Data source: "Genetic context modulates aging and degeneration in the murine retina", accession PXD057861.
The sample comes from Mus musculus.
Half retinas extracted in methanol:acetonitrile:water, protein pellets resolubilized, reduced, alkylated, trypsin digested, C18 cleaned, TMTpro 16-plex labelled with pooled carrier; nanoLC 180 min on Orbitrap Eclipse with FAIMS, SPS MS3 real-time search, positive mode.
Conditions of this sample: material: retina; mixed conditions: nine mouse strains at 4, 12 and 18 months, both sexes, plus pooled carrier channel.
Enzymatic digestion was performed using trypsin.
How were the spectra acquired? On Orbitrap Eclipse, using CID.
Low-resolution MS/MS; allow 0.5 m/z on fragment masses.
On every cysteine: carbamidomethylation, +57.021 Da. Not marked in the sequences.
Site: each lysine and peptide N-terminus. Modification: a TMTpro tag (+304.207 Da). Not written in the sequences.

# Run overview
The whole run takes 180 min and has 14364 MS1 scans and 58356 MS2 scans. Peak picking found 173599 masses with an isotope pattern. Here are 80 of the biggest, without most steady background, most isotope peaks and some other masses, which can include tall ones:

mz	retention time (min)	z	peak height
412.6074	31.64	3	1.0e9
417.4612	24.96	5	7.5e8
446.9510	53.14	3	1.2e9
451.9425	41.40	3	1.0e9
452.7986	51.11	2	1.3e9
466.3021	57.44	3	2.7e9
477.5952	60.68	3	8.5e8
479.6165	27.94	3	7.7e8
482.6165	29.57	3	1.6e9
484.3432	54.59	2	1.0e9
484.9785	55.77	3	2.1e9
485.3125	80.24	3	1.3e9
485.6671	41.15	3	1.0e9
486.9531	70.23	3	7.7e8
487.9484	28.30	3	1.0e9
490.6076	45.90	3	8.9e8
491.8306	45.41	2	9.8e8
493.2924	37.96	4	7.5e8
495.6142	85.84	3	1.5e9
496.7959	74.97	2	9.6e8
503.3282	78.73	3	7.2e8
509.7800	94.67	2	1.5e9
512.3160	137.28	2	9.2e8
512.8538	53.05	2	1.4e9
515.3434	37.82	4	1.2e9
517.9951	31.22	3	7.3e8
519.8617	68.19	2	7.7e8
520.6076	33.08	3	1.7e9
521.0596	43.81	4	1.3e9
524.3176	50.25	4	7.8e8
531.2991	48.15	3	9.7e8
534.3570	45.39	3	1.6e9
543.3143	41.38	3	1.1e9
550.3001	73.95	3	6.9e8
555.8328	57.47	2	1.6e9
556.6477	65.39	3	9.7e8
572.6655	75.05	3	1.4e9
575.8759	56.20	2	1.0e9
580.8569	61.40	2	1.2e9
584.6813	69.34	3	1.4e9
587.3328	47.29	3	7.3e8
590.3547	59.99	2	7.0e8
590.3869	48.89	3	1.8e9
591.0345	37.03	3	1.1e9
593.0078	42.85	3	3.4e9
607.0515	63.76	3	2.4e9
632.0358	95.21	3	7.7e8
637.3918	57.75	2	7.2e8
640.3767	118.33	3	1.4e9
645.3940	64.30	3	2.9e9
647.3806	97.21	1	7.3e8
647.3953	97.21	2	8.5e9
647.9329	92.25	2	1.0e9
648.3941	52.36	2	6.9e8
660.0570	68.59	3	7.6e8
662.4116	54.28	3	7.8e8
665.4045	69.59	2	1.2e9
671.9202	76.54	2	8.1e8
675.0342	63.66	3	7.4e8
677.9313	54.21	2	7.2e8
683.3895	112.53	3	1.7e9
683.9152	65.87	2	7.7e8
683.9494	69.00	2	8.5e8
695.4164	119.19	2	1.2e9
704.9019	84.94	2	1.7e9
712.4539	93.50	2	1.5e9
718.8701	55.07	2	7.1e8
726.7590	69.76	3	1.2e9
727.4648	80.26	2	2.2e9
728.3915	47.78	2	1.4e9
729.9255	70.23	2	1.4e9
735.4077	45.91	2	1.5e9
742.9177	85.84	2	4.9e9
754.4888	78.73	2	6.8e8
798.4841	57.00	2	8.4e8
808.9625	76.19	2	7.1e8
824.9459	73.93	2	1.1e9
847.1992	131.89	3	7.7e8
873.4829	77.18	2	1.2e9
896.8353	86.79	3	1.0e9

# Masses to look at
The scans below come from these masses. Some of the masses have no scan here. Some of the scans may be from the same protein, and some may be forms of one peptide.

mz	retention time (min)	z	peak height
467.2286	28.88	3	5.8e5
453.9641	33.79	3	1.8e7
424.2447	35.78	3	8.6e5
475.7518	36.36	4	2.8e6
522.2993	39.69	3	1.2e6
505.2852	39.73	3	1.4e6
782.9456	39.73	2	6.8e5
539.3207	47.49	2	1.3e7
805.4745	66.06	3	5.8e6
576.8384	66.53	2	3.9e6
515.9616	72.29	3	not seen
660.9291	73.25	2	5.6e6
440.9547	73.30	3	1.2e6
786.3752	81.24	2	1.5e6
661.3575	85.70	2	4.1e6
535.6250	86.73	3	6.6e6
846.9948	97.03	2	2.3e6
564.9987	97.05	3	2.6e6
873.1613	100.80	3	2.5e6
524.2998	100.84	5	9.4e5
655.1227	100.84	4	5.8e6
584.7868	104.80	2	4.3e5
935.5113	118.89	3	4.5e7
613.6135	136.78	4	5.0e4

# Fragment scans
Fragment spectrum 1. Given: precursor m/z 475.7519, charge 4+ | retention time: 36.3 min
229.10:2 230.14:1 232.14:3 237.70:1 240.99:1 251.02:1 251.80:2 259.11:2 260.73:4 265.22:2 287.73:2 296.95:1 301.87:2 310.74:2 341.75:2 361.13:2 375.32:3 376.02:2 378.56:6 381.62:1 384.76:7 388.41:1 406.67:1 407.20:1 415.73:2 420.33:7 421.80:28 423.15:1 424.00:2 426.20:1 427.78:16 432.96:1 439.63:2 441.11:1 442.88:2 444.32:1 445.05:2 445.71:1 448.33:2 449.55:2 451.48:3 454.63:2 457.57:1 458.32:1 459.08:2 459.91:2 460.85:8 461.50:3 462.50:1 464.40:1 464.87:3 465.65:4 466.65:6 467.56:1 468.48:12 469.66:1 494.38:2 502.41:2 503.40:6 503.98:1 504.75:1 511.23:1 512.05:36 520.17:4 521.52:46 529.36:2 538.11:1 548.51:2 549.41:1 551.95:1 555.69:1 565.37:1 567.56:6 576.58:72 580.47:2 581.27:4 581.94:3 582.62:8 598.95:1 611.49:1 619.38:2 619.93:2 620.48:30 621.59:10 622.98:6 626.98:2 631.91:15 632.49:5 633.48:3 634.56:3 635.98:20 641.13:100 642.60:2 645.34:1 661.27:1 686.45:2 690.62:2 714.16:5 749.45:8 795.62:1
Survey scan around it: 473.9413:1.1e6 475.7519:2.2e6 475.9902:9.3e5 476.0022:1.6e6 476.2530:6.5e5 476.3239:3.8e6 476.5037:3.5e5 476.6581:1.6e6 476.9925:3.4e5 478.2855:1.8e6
Assigned peaks: y2 +GR at 232.14, y3 +E at 361.13, y8++ at 468.48, y9++ +S at 512.05, y10++ +E at 576.58, y11++ +E at 641.13, y11+++ at 427.78, y12+++ +V at 460.85, b1 +D at 420.33, b2 +T at 521.52, b3 +V at 620.48, b4 +E at 749.45, b10++ at 714.16, y11-H2O++ at 631.91, y11-H2O+++ at 421.80, b3 iso1 at 621.59
ID: DTVEESARPHLEGR
Est. probability: 0.99
Source protein: NADH:ubiquinone oxidoreductase core subunit V3 (Ndufv3, Q3U422)

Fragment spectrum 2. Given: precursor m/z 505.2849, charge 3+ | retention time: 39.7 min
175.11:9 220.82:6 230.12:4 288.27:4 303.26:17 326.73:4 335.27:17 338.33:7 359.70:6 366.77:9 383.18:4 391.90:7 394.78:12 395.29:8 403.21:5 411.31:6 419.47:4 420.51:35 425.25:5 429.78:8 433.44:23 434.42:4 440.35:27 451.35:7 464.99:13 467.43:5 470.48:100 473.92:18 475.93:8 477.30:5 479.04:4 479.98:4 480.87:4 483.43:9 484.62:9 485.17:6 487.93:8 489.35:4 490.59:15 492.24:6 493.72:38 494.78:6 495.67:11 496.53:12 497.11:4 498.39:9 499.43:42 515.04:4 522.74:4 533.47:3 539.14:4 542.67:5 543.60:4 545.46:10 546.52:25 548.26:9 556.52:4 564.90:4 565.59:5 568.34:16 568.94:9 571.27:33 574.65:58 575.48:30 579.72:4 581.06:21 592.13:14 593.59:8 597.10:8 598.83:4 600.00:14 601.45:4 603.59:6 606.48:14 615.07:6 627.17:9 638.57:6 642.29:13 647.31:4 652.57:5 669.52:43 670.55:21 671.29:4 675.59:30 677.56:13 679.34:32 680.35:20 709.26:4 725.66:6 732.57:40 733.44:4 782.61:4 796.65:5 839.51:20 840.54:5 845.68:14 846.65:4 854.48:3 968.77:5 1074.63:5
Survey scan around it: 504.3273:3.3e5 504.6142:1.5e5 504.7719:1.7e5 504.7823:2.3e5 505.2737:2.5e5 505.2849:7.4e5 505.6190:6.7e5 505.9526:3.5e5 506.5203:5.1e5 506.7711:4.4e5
Assigned peaks: y1 +R at 175.11, y2 +Q at 303.26, y3 +H at 440.35, y4 +Q at 568.34, y5 +T at 669.52, y5++ at 335.27, y6 +L at 782.61, y6++ at 391.90, y7 +G at 839.51, y7++ at 420.51, y8 +E at 968.77, b1 +Q at 433.44, b2 +I at 546.52, b3 +E at 675.59, b4 +G at 732.57, b5 +L at 845.68, b6++ +T at 473.92, b8++ +QH at 606.48, b6-H2O++ at 464.99, precursor-H2O+++ at 499.43, b1 iso1 at 434.42, b4 iso1 at 733.44, y7 iso1 at 840.54, b5 iso1 at 846.65
ID: QIEGLTQHQR
Est. probability: 0.99
Source protein: Zinc finger protein 37 (Zfp37, P17141)

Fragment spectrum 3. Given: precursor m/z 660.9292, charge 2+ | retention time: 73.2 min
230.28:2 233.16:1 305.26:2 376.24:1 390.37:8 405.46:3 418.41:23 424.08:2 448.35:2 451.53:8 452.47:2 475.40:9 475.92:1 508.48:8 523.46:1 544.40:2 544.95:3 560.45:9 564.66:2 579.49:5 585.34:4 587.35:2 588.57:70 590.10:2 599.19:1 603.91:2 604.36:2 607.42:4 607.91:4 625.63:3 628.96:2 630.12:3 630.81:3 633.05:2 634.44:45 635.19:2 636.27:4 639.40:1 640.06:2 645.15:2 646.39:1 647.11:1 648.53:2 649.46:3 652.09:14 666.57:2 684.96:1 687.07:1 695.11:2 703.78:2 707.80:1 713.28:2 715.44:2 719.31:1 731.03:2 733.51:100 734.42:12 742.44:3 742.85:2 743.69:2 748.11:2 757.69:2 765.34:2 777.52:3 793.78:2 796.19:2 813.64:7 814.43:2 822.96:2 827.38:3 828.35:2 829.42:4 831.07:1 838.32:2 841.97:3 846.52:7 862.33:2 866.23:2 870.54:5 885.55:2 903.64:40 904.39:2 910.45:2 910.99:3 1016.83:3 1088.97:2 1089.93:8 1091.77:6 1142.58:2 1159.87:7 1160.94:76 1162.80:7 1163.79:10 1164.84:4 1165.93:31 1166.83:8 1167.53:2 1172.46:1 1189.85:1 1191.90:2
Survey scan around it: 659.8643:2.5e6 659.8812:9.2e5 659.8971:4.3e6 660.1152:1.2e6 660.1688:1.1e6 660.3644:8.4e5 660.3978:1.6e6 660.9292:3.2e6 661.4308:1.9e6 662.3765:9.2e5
Assigned peaks: y1 +K at 451.53, y2 +G at 508.48, y3 +A at 579.49, y5 +PG at 733.51, y7 +GL at 903.64, b1 +I at 418.41, b2 +G at 475.40, b3 +L at 588.57, b5 +PG at 742.44, b6 +A at 813.64, b7 +G at 870.54, a1 at 390.37, a3 at 560.45, precursor-H2O++ at 652.09, y1 iso1 at 452.47, y5 iso1 at 734.42
ID: IGLPGAGK
Est. probability: 0.99
Source protein: Heterogeneous nuclear ribonucleoprotein U (Hnrnpu, Q8VEK3)

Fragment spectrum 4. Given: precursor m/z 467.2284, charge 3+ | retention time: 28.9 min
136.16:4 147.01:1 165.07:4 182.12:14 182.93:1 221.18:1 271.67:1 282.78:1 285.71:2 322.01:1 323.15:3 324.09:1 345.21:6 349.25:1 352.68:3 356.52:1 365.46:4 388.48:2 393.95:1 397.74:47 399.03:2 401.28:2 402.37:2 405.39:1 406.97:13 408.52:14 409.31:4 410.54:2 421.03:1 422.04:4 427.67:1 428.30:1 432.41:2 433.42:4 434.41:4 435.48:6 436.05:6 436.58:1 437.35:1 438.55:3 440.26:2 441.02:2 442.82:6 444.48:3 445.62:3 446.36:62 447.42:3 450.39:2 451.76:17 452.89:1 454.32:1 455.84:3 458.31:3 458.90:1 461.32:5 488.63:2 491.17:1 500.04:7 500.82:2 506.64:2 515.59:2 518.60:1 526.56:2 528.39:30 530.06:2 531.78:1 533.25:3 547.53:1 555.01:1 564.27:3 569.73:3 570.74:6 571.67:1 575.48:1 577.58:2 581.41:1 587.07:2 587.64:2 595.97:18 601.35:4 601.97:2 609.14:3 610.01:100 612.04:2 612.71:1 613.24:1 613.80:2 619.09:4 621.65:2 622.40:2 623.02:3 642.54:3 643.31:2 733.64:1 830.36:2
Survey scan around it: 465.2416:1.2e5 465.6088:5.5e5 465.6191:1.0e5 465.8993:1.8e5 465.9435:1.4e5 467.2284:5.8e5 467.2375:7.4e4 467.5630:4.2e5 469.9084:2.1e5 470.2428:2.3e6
Assigned peaks: y1 +Y at 182.12, y2 +Y at 345.21, b1 +Q at 433.42, b4++ +HYH at 436.05, b5++ +Q at 500.04, b6++ +G at 528.39, b7++ +Y at 610.01, b7+++ or y6-H2O++ at 406.97, imm Y at 136.16
ID: QHYHQGYY
Est. probability: 0.99
Source protein: Heterogeneous nuclear ribonucleoprotein U (Hnrnpu, Q8VEK3)

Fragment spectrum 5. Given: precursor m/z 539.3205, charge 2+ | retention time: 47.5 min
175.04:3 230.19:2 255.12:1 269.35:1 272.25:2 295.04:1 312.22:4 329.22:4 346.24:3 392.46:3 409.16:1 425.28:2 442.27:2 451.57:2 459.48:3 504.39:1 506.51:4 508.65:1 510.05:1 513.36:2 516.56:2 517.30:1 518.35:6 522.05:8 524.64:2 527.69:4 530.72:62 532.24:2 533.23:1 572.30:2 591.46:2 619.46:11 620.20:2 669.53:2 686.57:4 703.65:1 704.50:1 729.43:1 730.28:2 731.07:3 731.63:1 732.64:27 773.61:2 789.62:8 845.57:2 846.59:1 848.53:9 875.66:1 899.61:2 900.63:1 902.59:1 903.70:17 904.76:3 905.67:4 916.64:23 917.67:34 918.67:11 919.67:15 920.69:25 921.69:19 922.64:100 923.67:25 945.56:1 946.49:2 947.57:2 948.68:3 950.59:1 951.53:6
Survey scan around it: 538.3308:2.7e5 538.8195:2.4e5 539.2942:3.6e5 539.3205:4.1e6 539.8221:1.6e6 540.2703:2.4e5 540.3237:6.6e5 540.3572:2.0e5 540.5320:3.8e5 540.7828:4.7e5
Assigned peaks: y3 +GNR at 346.24, y4 +L at 459.48, y4++ at 230.19, y6 +NL at 686.57, b1 +S at 392.46, b2 +N at 506.51, b3 +L at 619.46, b4 +L at 732.64, b5 +G at 789.62, b6 +N at 903.70, y3-NH3 at 329.22, a3 at 591.46, precursor-H2O++ at 530.72, b6 iso1 at 904.76
ID: SNLLGNR
Est. probability: 0.95
Source protein: Tubby-related protein 1 (Tulp1, Q9Z273)

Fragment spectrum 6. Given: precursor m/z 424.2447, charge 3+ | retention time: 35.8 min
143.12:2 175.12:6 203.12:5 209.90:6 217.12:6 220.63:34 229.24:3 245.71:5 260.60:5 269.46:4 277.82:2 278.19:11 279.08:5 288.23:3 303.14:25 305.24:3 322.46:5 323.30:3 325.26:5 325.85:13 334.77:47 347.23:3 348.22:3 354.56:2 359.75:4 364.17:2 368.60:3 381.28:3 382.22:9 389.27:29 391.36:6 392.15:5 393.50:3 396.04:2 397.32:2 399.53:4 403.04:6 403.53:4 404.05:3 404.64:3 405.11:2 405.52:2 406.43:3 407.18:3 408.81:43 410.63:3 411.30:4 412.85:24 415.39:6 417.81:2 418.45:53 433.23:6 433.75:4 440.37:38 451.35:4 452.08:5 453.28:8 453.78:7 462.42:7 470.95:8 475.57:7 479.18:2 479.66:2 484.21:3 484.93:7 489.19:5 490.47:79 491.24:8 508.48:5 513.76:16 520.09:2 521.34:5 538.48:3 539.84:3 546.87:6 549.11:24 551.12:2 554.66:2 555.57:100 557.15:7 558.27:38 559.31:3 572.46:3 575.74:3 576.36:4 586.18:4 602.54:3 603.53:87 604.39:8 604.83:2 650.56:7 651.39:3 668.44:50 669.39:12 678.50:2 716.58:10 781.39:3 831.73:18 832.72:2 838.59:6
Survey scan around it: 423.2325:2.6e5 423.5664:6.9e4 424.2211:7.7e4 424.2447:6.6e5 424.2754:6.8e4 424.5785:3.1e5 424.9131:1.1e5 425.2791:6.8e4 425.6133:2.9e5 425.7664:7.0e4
Assigned peaks: y3 +HQR at 440.37, y4 +D at 555.57, y4++ at 278.19, y5 +L at 668.44, y5++ at 334.77, y7 +GL at 838.59, b2 +QG at 490.47, b3 +L at 603.53, b4 +L at 716.58, b5 +D at 831.73, b7++ +HQ at 549.11, y5-H2O++ at 325.85, a2 at 462.42, precursor-H2O+++ at 418.45, b3 iso1 at 604.39, y5 iso1 at 669.39, b5 iso1 at 832.72
ID: QGLLDHQR
Est. probability: 0.99
Source protein: Zinc finger protein 37 (Zfp37, P17141)

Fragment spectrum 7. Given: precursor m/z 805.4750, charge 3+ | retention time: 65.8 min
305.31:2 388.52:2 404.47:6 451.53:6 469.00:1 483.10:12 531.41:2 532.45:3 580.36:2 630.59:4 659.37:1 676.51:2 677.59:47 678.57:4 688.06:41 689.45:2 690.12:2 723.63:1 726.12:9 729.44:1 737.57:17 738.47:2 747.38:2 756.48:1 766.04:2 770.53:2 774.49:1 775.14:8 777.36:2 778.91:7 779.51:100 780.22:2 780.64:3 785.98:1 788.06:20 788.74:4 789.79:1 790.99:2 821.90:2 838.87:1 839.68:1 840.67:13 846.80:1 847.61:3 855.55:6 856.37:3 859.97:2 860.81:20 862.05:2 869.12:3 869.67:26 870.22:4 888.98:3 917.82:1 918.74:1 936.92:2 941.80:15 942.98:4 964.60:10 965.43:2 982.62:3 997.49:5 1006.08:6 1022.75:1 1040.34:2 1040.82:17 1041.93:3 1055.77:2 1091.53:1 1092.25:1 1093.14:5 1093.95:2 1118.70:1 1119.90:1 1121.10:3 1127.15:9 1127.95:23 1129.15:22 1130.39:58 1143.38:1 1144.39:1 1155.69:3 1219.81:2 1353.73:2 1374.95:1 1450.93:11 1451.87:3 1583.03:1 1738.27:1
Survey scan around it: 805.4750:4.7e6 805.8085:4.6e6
Assigned peaks: y1 +K at 451.53, y3 +PE at 677.59, y4 +Y at 840.67, y5 +T at 941.80, y6 +V at 1040.82, y7 +D at 1155.69, y10 +PPT at 1450.93, y10++ at 726.12, b1 +V at 404.47, b2 +Q at 532.45, b3++ +K at 483.10, b6++ +PPT at 630.59, b7 +D at 1374.95, b7++ at 688.06, b8++ +V at 737.57, b9++ +T at 788.06, b10++ +Y at 869.67, b12++ +PE at 982.62, b10-H2O++ at 860.81, y3 iso1 at 678.57, y5 iso1 at 942.98, y6 iso1 at 1041.93, y10 iso1 at 1451.87
ID: VQKPPTDVTYPEK
Est. probability: 0.99
Source protein: NADH:ubiquinone oxidoreductase core subunit V3 (Ndufv3, Q3U422)

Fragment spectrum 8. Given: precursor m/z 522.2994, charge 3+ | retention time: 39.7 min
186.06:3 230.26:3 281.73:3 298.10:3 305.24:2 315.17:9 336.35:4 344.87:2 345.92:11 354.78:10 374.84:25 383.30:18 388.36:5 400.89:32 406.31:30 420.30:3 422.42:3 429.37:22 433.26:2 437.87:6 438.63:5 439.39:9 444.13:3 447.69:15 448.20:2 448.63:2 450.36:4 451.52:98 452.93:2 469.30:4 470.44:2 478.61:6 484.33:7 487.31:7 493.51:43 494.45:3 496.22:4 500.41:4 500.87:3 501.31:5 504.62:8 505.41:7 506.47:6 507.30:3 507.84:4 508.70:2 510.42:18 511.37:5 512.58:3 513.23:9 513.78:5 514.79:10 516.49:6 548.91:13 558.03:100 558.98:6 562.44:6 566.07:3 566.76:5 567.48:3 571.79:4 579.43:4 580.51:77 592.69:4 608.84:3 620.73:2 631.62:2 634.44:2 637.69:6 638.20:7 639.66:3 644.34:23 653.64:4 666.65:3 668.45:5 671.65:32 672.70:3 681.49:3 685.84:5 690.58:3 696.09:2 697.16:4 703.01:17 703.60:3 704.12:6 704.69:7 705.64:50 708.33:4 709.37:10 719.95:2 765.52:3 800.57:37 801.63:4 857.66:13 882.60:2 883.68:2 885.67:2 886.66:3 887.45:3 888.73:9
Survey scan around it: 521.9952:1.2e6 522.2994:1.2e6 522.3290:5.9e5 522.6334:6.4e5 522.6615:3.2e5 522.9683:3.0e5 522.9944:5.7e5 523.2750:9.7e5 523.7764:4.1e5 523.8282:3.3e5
Assigned peaks: y1 +K at 451.52, y2 +E at 580.51, y3++ +Q at 354.78, y4 +G at 765.52, y4++ at 383.30, b1 +T at 406.31, b4 +PPA at 671.65, b5 +E at 800.57, b5++ at 400.89, b6 +G at 857.66, b6++ at 429.37, b7++ +Q at 493.51, b8++ +E at 558.03, b8-H2O++ at 548.91, b4 iso1 at 672.70, b5 iso1 at 801.63
ID: TPPAEGQEK
Est. probability: 0.99
Source protein: Translin-associated protein X (Tsnax, Q9QZE7)

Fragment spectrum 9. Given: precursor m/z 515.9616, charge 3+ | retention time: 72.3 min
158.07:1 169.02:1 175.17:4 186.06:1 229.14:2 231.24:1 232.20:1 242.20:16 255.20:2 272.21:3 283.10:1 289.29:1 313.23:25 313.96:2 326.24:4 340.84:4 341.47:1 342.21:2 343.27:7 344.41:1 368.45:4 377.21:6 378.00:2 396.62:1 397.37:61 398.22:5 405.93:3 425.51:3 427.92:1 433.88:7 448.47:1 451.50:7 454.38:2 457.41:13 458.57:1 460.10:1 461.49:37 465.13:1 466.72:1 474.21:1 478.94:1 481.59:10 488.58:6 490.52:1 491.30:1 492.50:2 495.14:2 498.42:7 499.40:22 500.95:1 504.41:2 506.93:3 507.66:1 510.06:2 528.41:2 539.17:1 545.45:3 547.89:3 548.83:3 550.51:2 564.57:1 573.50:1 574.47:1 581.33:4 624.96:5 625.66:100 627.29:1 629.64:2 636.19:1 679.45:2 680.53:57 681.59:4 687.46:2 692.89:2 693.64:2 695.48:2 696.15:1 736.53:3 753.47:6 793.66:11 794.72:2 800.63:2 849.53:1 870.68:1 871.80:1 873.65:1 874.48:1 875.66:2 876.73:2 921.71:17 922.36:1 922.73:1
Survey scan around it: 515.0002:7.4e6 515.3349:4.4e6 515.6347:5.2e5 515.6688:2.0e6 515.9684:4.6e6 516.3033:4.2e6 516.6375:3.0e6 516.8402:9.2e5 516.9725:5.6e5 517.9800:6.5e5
Assigned peaks: y1 +R at 175.17, y4 +PQG at 457.41, y6 +PA at 625.66, y6++ at 313.23, y7 +Q at 753.47, y7++ at 377.21, y8++ +L at 433.88, b2 +EF at 581.33, b3 +V at 680.53, b4 +L at 793.66, b4++ at 397.37, b5 +Q at 921.71, b5++ at 461.49, b7++ +PA at 545.45, y3-NH3 at 343.27, y4 iso1 at 458.57, b3 iso1 at 681.59, b4 iso1 at 794.72
ID: EFVLQPAPQGR
Est. probability: 0.99
Source protein: Tubby-related protein 1 (Tulp1, Q9Z273)

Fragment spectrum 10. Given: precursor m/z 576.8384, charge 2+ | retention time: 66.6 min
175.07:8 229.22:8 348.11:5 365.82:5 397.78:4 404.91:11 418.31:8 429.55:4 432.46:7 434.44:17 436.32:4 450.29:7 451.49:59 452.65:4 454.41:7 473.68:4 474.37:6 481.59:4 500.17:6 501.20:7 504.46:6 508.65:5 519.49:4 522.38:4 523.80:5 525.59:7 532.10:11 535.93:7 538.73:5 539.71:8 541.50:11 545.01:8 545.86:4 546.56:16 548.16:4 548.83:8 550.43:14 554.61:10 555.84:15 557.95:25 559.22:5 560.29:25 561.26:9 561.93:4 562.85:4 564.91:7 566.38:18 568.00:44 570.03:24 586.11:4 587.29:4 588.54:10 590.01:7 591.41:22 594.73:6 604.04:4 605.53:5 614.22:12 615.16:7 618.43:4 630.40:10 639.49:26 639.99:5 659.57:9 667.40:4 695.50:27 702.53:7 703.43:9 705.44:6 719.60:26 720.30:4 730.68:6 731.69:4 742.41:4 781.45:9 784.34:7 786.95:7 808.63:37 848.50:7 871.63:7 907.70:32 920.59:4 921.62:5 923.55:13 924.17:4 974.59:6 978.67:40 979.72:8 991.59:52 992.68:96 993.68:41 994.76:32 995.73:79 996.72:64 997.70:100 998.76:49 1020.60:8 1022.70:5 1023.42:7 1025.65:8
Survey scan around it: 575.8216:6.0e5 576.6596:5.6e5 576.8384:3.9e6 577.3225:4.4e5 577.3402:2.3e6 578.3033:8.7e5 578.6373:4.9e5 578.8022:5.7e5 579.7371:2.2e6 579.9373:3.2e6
Assigned peaks: y5 at 605.53, y6 +N at 719.60, b1 +E at 434.44, b3 +NF at 695.50, b4 +L at 808.63, b5 +V at 907.70, b6 +A at 978.67, y5-NH3 at 588.54, y6-NH3 at 702.53, precursor-H2O++ at 568.00, b6 iso1 at 979.72
ID: ENFLVAR
Est. probability: 0.90
Source protein: Tubby-related protein 1 (Tulp1, Q9Z273)

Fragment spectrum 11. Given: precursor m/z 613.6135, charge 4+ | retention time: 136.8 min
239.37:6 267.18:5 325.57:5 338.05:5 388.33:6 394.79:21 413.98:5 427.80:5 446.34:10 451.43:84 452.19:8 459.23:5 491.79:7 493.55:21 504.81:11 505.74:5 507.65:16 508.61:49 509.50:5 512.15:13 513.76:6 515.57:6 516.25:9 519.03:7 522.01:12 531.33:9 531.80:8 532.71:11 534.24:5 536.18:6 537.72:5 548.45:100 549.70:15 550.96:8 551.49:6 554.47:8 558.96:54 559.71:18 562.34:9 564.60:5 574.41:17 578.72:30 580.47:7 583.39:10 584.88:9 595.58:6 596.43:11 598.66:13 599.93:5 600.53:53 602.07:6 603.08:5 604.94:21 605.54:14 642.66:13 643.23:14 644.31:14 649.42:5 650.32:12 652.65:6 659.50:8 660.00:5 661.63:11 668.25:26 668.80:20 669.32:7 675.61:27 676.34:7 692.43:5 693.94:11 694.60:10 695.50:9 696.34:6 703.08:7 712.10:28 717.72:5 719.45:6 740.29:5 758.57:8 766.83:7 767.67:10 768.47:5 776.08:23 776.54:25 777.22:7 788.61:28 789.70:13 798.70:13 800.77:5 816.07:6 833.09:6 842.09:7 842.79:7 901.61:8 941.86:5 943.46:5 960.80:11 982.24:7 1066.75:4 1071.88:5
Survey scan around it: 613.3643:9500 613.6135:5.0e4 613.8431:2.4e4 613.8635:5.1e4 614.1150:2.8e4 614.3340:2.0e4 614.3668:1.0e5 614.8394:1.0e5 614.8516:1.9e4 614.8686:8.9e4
Assigned peaks: y1 +K at 451.43, y2 +G at 508.61, y3 +S at 595.58, y9++ at 583.39, y11++ +GL at 668.80, y12++ +S at 712.10, y13++ +Q at 776.08, b4 at 675.61, b5 +L at 788.61, b6 +L at 901.61, b8++ +QS at 558.96, b10++ +GL at 644.31, b13++ +PLV at 798.70, y2 iso1 at 509.50, b5 iso1 at 789.70
ID: DLAALLQSGLPLVSSSSGK
Est. probability: 0.99
Source protein: Apoptotic protease-activating factor 1 (Apaf1, O88879)

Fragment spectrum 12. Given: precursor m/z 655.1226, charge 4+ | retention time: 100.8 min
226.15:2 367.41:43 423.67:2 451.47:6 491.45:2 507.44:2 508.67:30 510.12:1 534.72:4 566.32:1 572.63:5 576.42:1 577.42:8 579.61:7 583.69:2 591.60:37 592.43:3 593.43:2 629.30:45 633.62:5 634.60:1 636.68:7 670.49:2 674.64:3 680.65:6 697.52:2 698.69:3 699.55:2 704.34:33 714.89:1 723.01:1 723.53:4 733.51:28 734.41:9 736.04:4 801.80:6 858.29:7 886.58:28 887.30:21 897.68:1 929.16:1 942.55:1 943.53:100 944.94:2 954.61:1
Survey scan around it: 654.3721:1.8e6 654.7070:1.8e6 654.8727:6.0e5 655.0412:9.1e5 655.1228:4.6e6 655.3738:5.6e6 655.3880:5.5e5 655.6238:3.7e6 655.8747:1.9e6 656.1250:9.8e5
Relative to scan 3, the neutral mass is about 1296.62 Da heavier. The peaks in common include that scan's y1, y2, y3 and y5.
Assigned peaks: y1 +K at 451.47, y2 +G at 508.67, y3 +A at 579.61, y4 +G at 636.68, y5 +P at 733.51, y5++ at 367.41, b6++ at 670.49, b7++ +M at 736.04, b8++ +M at 801.80, b9++ +I at 858.29, y2-NH3 at 491.45, b10++ or y7-NH3 at 886.58, y5 iso1 at 734.41
ID: KDCEVVMMIGLPGAGK
Est. probability: 0.99
Source protein: Heterogeneous nuclear ribonucleoprotein U (Hnrnpu, Q8VEK3)

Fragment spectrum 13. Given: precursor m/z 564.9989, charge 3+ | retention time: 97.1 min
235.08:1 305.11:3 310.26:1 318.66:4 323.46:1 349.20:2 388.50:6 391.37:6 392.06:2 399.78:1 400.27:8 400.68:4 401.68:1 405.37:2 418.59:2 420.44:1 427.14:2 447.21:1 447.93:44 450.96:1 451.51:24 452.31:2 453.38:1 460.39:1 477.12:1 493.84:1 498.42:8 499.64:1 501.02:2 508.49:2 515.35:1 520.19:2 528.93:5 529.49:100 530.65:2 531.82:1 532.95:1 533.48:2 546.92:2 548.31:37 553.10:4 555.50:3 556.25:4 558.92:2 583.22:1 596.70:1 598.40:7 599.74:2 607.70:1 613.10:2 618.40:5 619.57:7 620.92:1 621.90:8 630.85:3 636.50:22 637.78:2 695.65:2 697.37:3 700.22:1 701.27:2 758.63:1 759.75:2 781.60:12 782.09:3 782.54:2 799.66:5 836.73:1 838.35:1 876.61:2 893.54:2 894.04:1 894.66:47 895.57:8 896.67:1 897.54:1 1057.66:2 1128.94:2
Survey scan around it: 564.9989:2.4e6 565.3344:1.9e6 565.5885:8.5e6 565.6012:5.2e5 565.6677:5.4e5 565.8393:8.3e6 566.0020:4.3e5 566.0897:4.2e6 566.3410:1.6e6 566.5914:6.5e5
Assigned peaks: y1 +K at 451.51, y3 +AN at 636.50, y4 +Y at 799.66, y4++ at 400.27, b4 at 781.60, b5 +L at 894.66, b5++ at 447.93, b6 +Y at 1057.66, b6++ at 529.49, b8++ +AN at 621.90, y3-NH3 at 619.57, b5-H2O at 876.61, b5 iso1 at 895.57
ID: LAEYLYANK
Est. probability: 0.99
Source protein: NAD-dependent malic enzyme, mitochondrial (Me2, Q99KE1)

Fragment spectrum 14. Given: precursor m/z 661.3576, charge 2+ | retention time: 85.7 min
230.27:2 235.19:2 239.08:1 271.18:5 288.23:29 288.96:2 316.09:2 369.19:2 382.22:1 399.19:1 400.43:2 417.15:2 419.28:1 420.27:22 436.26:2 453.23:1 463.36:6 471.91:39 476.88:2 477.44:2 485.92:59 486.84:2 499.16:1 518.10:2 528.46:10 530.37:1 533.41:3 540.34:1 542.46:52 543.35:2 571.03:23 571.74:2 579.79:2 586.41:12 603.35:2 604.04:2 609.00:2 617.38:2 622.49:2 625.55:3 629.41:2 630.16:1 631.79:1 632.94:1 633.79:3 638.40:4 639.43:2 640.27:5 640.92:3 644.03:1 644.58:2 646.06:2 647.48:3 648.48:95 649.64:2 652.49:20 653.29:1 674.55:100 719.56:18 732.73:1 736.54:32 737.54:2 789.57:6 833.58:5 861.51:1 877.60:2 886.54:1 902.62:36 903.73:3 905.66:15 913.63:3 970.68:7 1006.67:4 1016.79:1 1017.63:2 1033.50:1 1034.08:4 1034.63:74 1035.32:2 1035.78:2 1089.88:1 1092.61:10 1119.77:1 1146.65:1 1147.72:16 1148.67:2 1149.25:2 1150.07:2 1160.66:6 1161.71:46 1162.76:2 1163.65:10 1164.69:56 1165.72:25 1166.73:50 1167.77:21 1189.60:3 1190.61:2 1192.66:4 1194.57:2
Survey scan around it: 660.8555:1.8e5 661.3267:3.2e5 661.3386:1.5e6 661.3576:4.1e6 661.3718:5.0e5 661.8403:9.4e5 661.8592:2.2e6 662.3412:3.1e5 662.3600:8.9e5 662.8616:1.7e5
Assigned peaks: y2 +LR at 288.23, y5 +AWE at 674.55, y6 +D at 789.57, y7 +I at 902.62, b1 +D at 420.27, b2 +I at 533.41, b3 +D at 648.48, b4 +A at 719.56, b5 +W at 905.66, b6 +E at 1034.63, b7 +L at 1147.72, y4-NH3 at 586.41, a6 at 1006.67, precursor-H2O++ at 652.49, b3 iso1 at 649.64, y7 iso1 at 903.73, b7 iso1 at 1148.67
ID: DIDAWELR
Est. probability: 0.99
Source protein: Cytochrome c oxidase subunit 5A, mitochondrial (Cox5a, P12787)

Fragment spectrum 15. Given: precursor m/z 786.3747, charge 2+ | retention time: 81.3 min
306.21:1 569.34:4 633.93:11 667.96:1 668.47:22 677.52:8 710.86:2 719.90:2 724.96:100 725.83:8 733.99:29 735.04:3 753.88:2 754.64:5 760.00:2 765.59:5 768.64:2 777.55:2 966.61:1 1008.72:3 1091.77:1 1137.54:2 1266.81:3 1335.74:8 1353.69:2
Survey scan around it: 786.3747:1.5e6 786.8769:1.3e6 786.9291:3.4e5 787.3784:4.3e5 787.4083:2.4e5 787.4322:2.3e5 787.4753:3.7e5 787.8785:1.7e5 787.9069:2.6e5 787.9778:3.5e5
Assigned peaks: y3 +SIS at 306.21, b4 at 765.59, b6 +DQ at 1008.72, b7 +E at 1137.54, b8 +E at 1266.81, b9 +S at 1353.69, b9-H2O at 1335.74
ID: TDMIDQEESIS
Est. probability: 0.90
Source protein: Translin-associated protein X (Tsnax, Q9QZE7)

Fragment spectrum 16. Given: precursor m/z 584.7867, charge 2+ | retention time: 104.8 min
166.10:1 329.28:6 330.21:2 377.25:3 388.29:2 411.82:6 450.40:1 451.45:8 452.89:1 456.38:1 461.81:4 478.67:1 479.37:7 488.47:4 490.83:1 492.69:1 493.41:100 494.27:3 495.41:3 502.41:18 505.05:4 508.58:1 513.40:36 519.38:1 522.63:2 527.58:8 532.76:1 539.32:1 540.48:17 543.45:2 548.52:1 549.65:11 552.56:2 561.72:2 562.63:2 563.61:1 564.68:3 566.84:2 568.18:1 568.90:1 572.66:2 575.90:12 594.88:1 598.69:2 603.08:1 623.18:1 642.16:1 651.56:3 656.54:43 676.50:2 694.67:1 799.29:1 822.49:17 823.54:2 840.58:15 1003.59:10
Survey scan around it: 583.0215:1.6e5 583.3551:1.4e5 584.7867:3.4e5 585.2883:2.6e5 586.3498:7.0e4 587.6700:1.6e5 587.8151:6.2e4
Assigned peaks: y2 +YF at 329.28, y4 +PS at 513.40, b2 +GM at 493.41, b3 +Y at 656.54, b5 +PS at 840.58, b6 +Y at 1003.59, b5-H2O at 822.49, precursor-H2O++ at 575.90, b2 iso1 at 494.27, b5-H2O iso1 at 823.54
ID: GMYPSYF
Est. probability: 0.90
Source protein: Tubby-related protein 1 (Tulp1, Q9Z273)

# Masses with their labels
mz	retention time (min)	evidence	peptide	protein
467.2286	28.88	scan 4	QHYHQGYY	Hnrnpu
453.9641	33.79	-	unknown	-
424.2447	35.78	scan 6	QGLLDHQR	Zfp37
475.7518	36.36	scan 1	DTVEESARPHLEGR	Ndufv3
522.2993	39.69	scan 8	TPPAEGQEK	Tsnax
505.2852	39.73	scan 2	QIEGLTQHQR	Zfp37
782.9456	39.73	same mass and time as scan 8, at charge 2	TPPAEGQEK	Tsnax
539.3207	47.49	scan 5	SNLLGNR	Tulp1
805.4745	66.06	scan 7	VQKPPTDVTYPEK	Ndufv3
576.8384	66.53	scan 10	ENFLVAR	Tulp1
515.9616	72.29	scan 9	EFVLQPAPQGR	Tulp1
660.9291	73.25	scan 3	IGLPGAGK	Hnrnpu
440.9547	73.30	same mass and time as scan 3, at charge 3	IGLPGAGK	Hnrnpu
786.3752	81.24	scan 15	TDMIDQEESIS	Tsnax
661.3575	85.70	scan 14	DIDAWELR	Cox5a
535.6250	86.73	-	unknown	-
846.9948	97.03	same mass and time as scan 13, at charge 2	LAEYLYANK	Me2
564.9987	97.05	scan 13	LAEYLYANK	Me2
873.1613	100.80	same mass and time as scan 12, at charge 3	KDCEVVMMIGLPGAGK	Hnrnpu
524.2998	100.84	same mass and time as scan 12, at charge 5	KDCEVVMMIGLPGAGK	Hnrnpu
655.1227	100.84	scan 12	KDCEVVMMIGLPGAGK	Hnrnpu
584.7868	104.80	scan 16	GMYPSYF	Tulp1
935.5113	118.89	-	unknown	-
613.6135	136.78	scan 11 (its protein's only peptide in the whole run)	DLAALLQSGLPLVSSSSGK	Apaf1 (rests on one peptide)

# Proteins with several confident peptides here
- Scans 1 and 7: 2 peptides of NADH:ubiquinone oxidoreductase core subunit V3 (Ndufv3, Q3U422). These scans cover residues 212-224 and 385-398 of its 468 residues.
- Scans 2 and 6: 2 peptides of Zinc finger protein 37 (Zfp37, P17141). These scans cover residues 268-275 and 490-499 of its 594 residues.
- Scans 3, 4 and 12: 3 peptides of Heterogeneous nuclear ribonucleoprotein U (Hnrnpu, Q8VEK3). These scans cover residues 471-486 and 793-800 of its 800 residues.
- Scans 5, 9, 10 and 16: 4 peptides of Tubby-related protein 1 (Tulp1, Q9Z273). These scans cover residues 99-105, 294-304, 320-326 and 373-379 of its 543 residues.
- Scans 8 and 15: 2 peptides of Translin-associated protein X (Tsnax, Q9QZE7). These scans cover residues 165-173 and 280-290 of its 290 residues.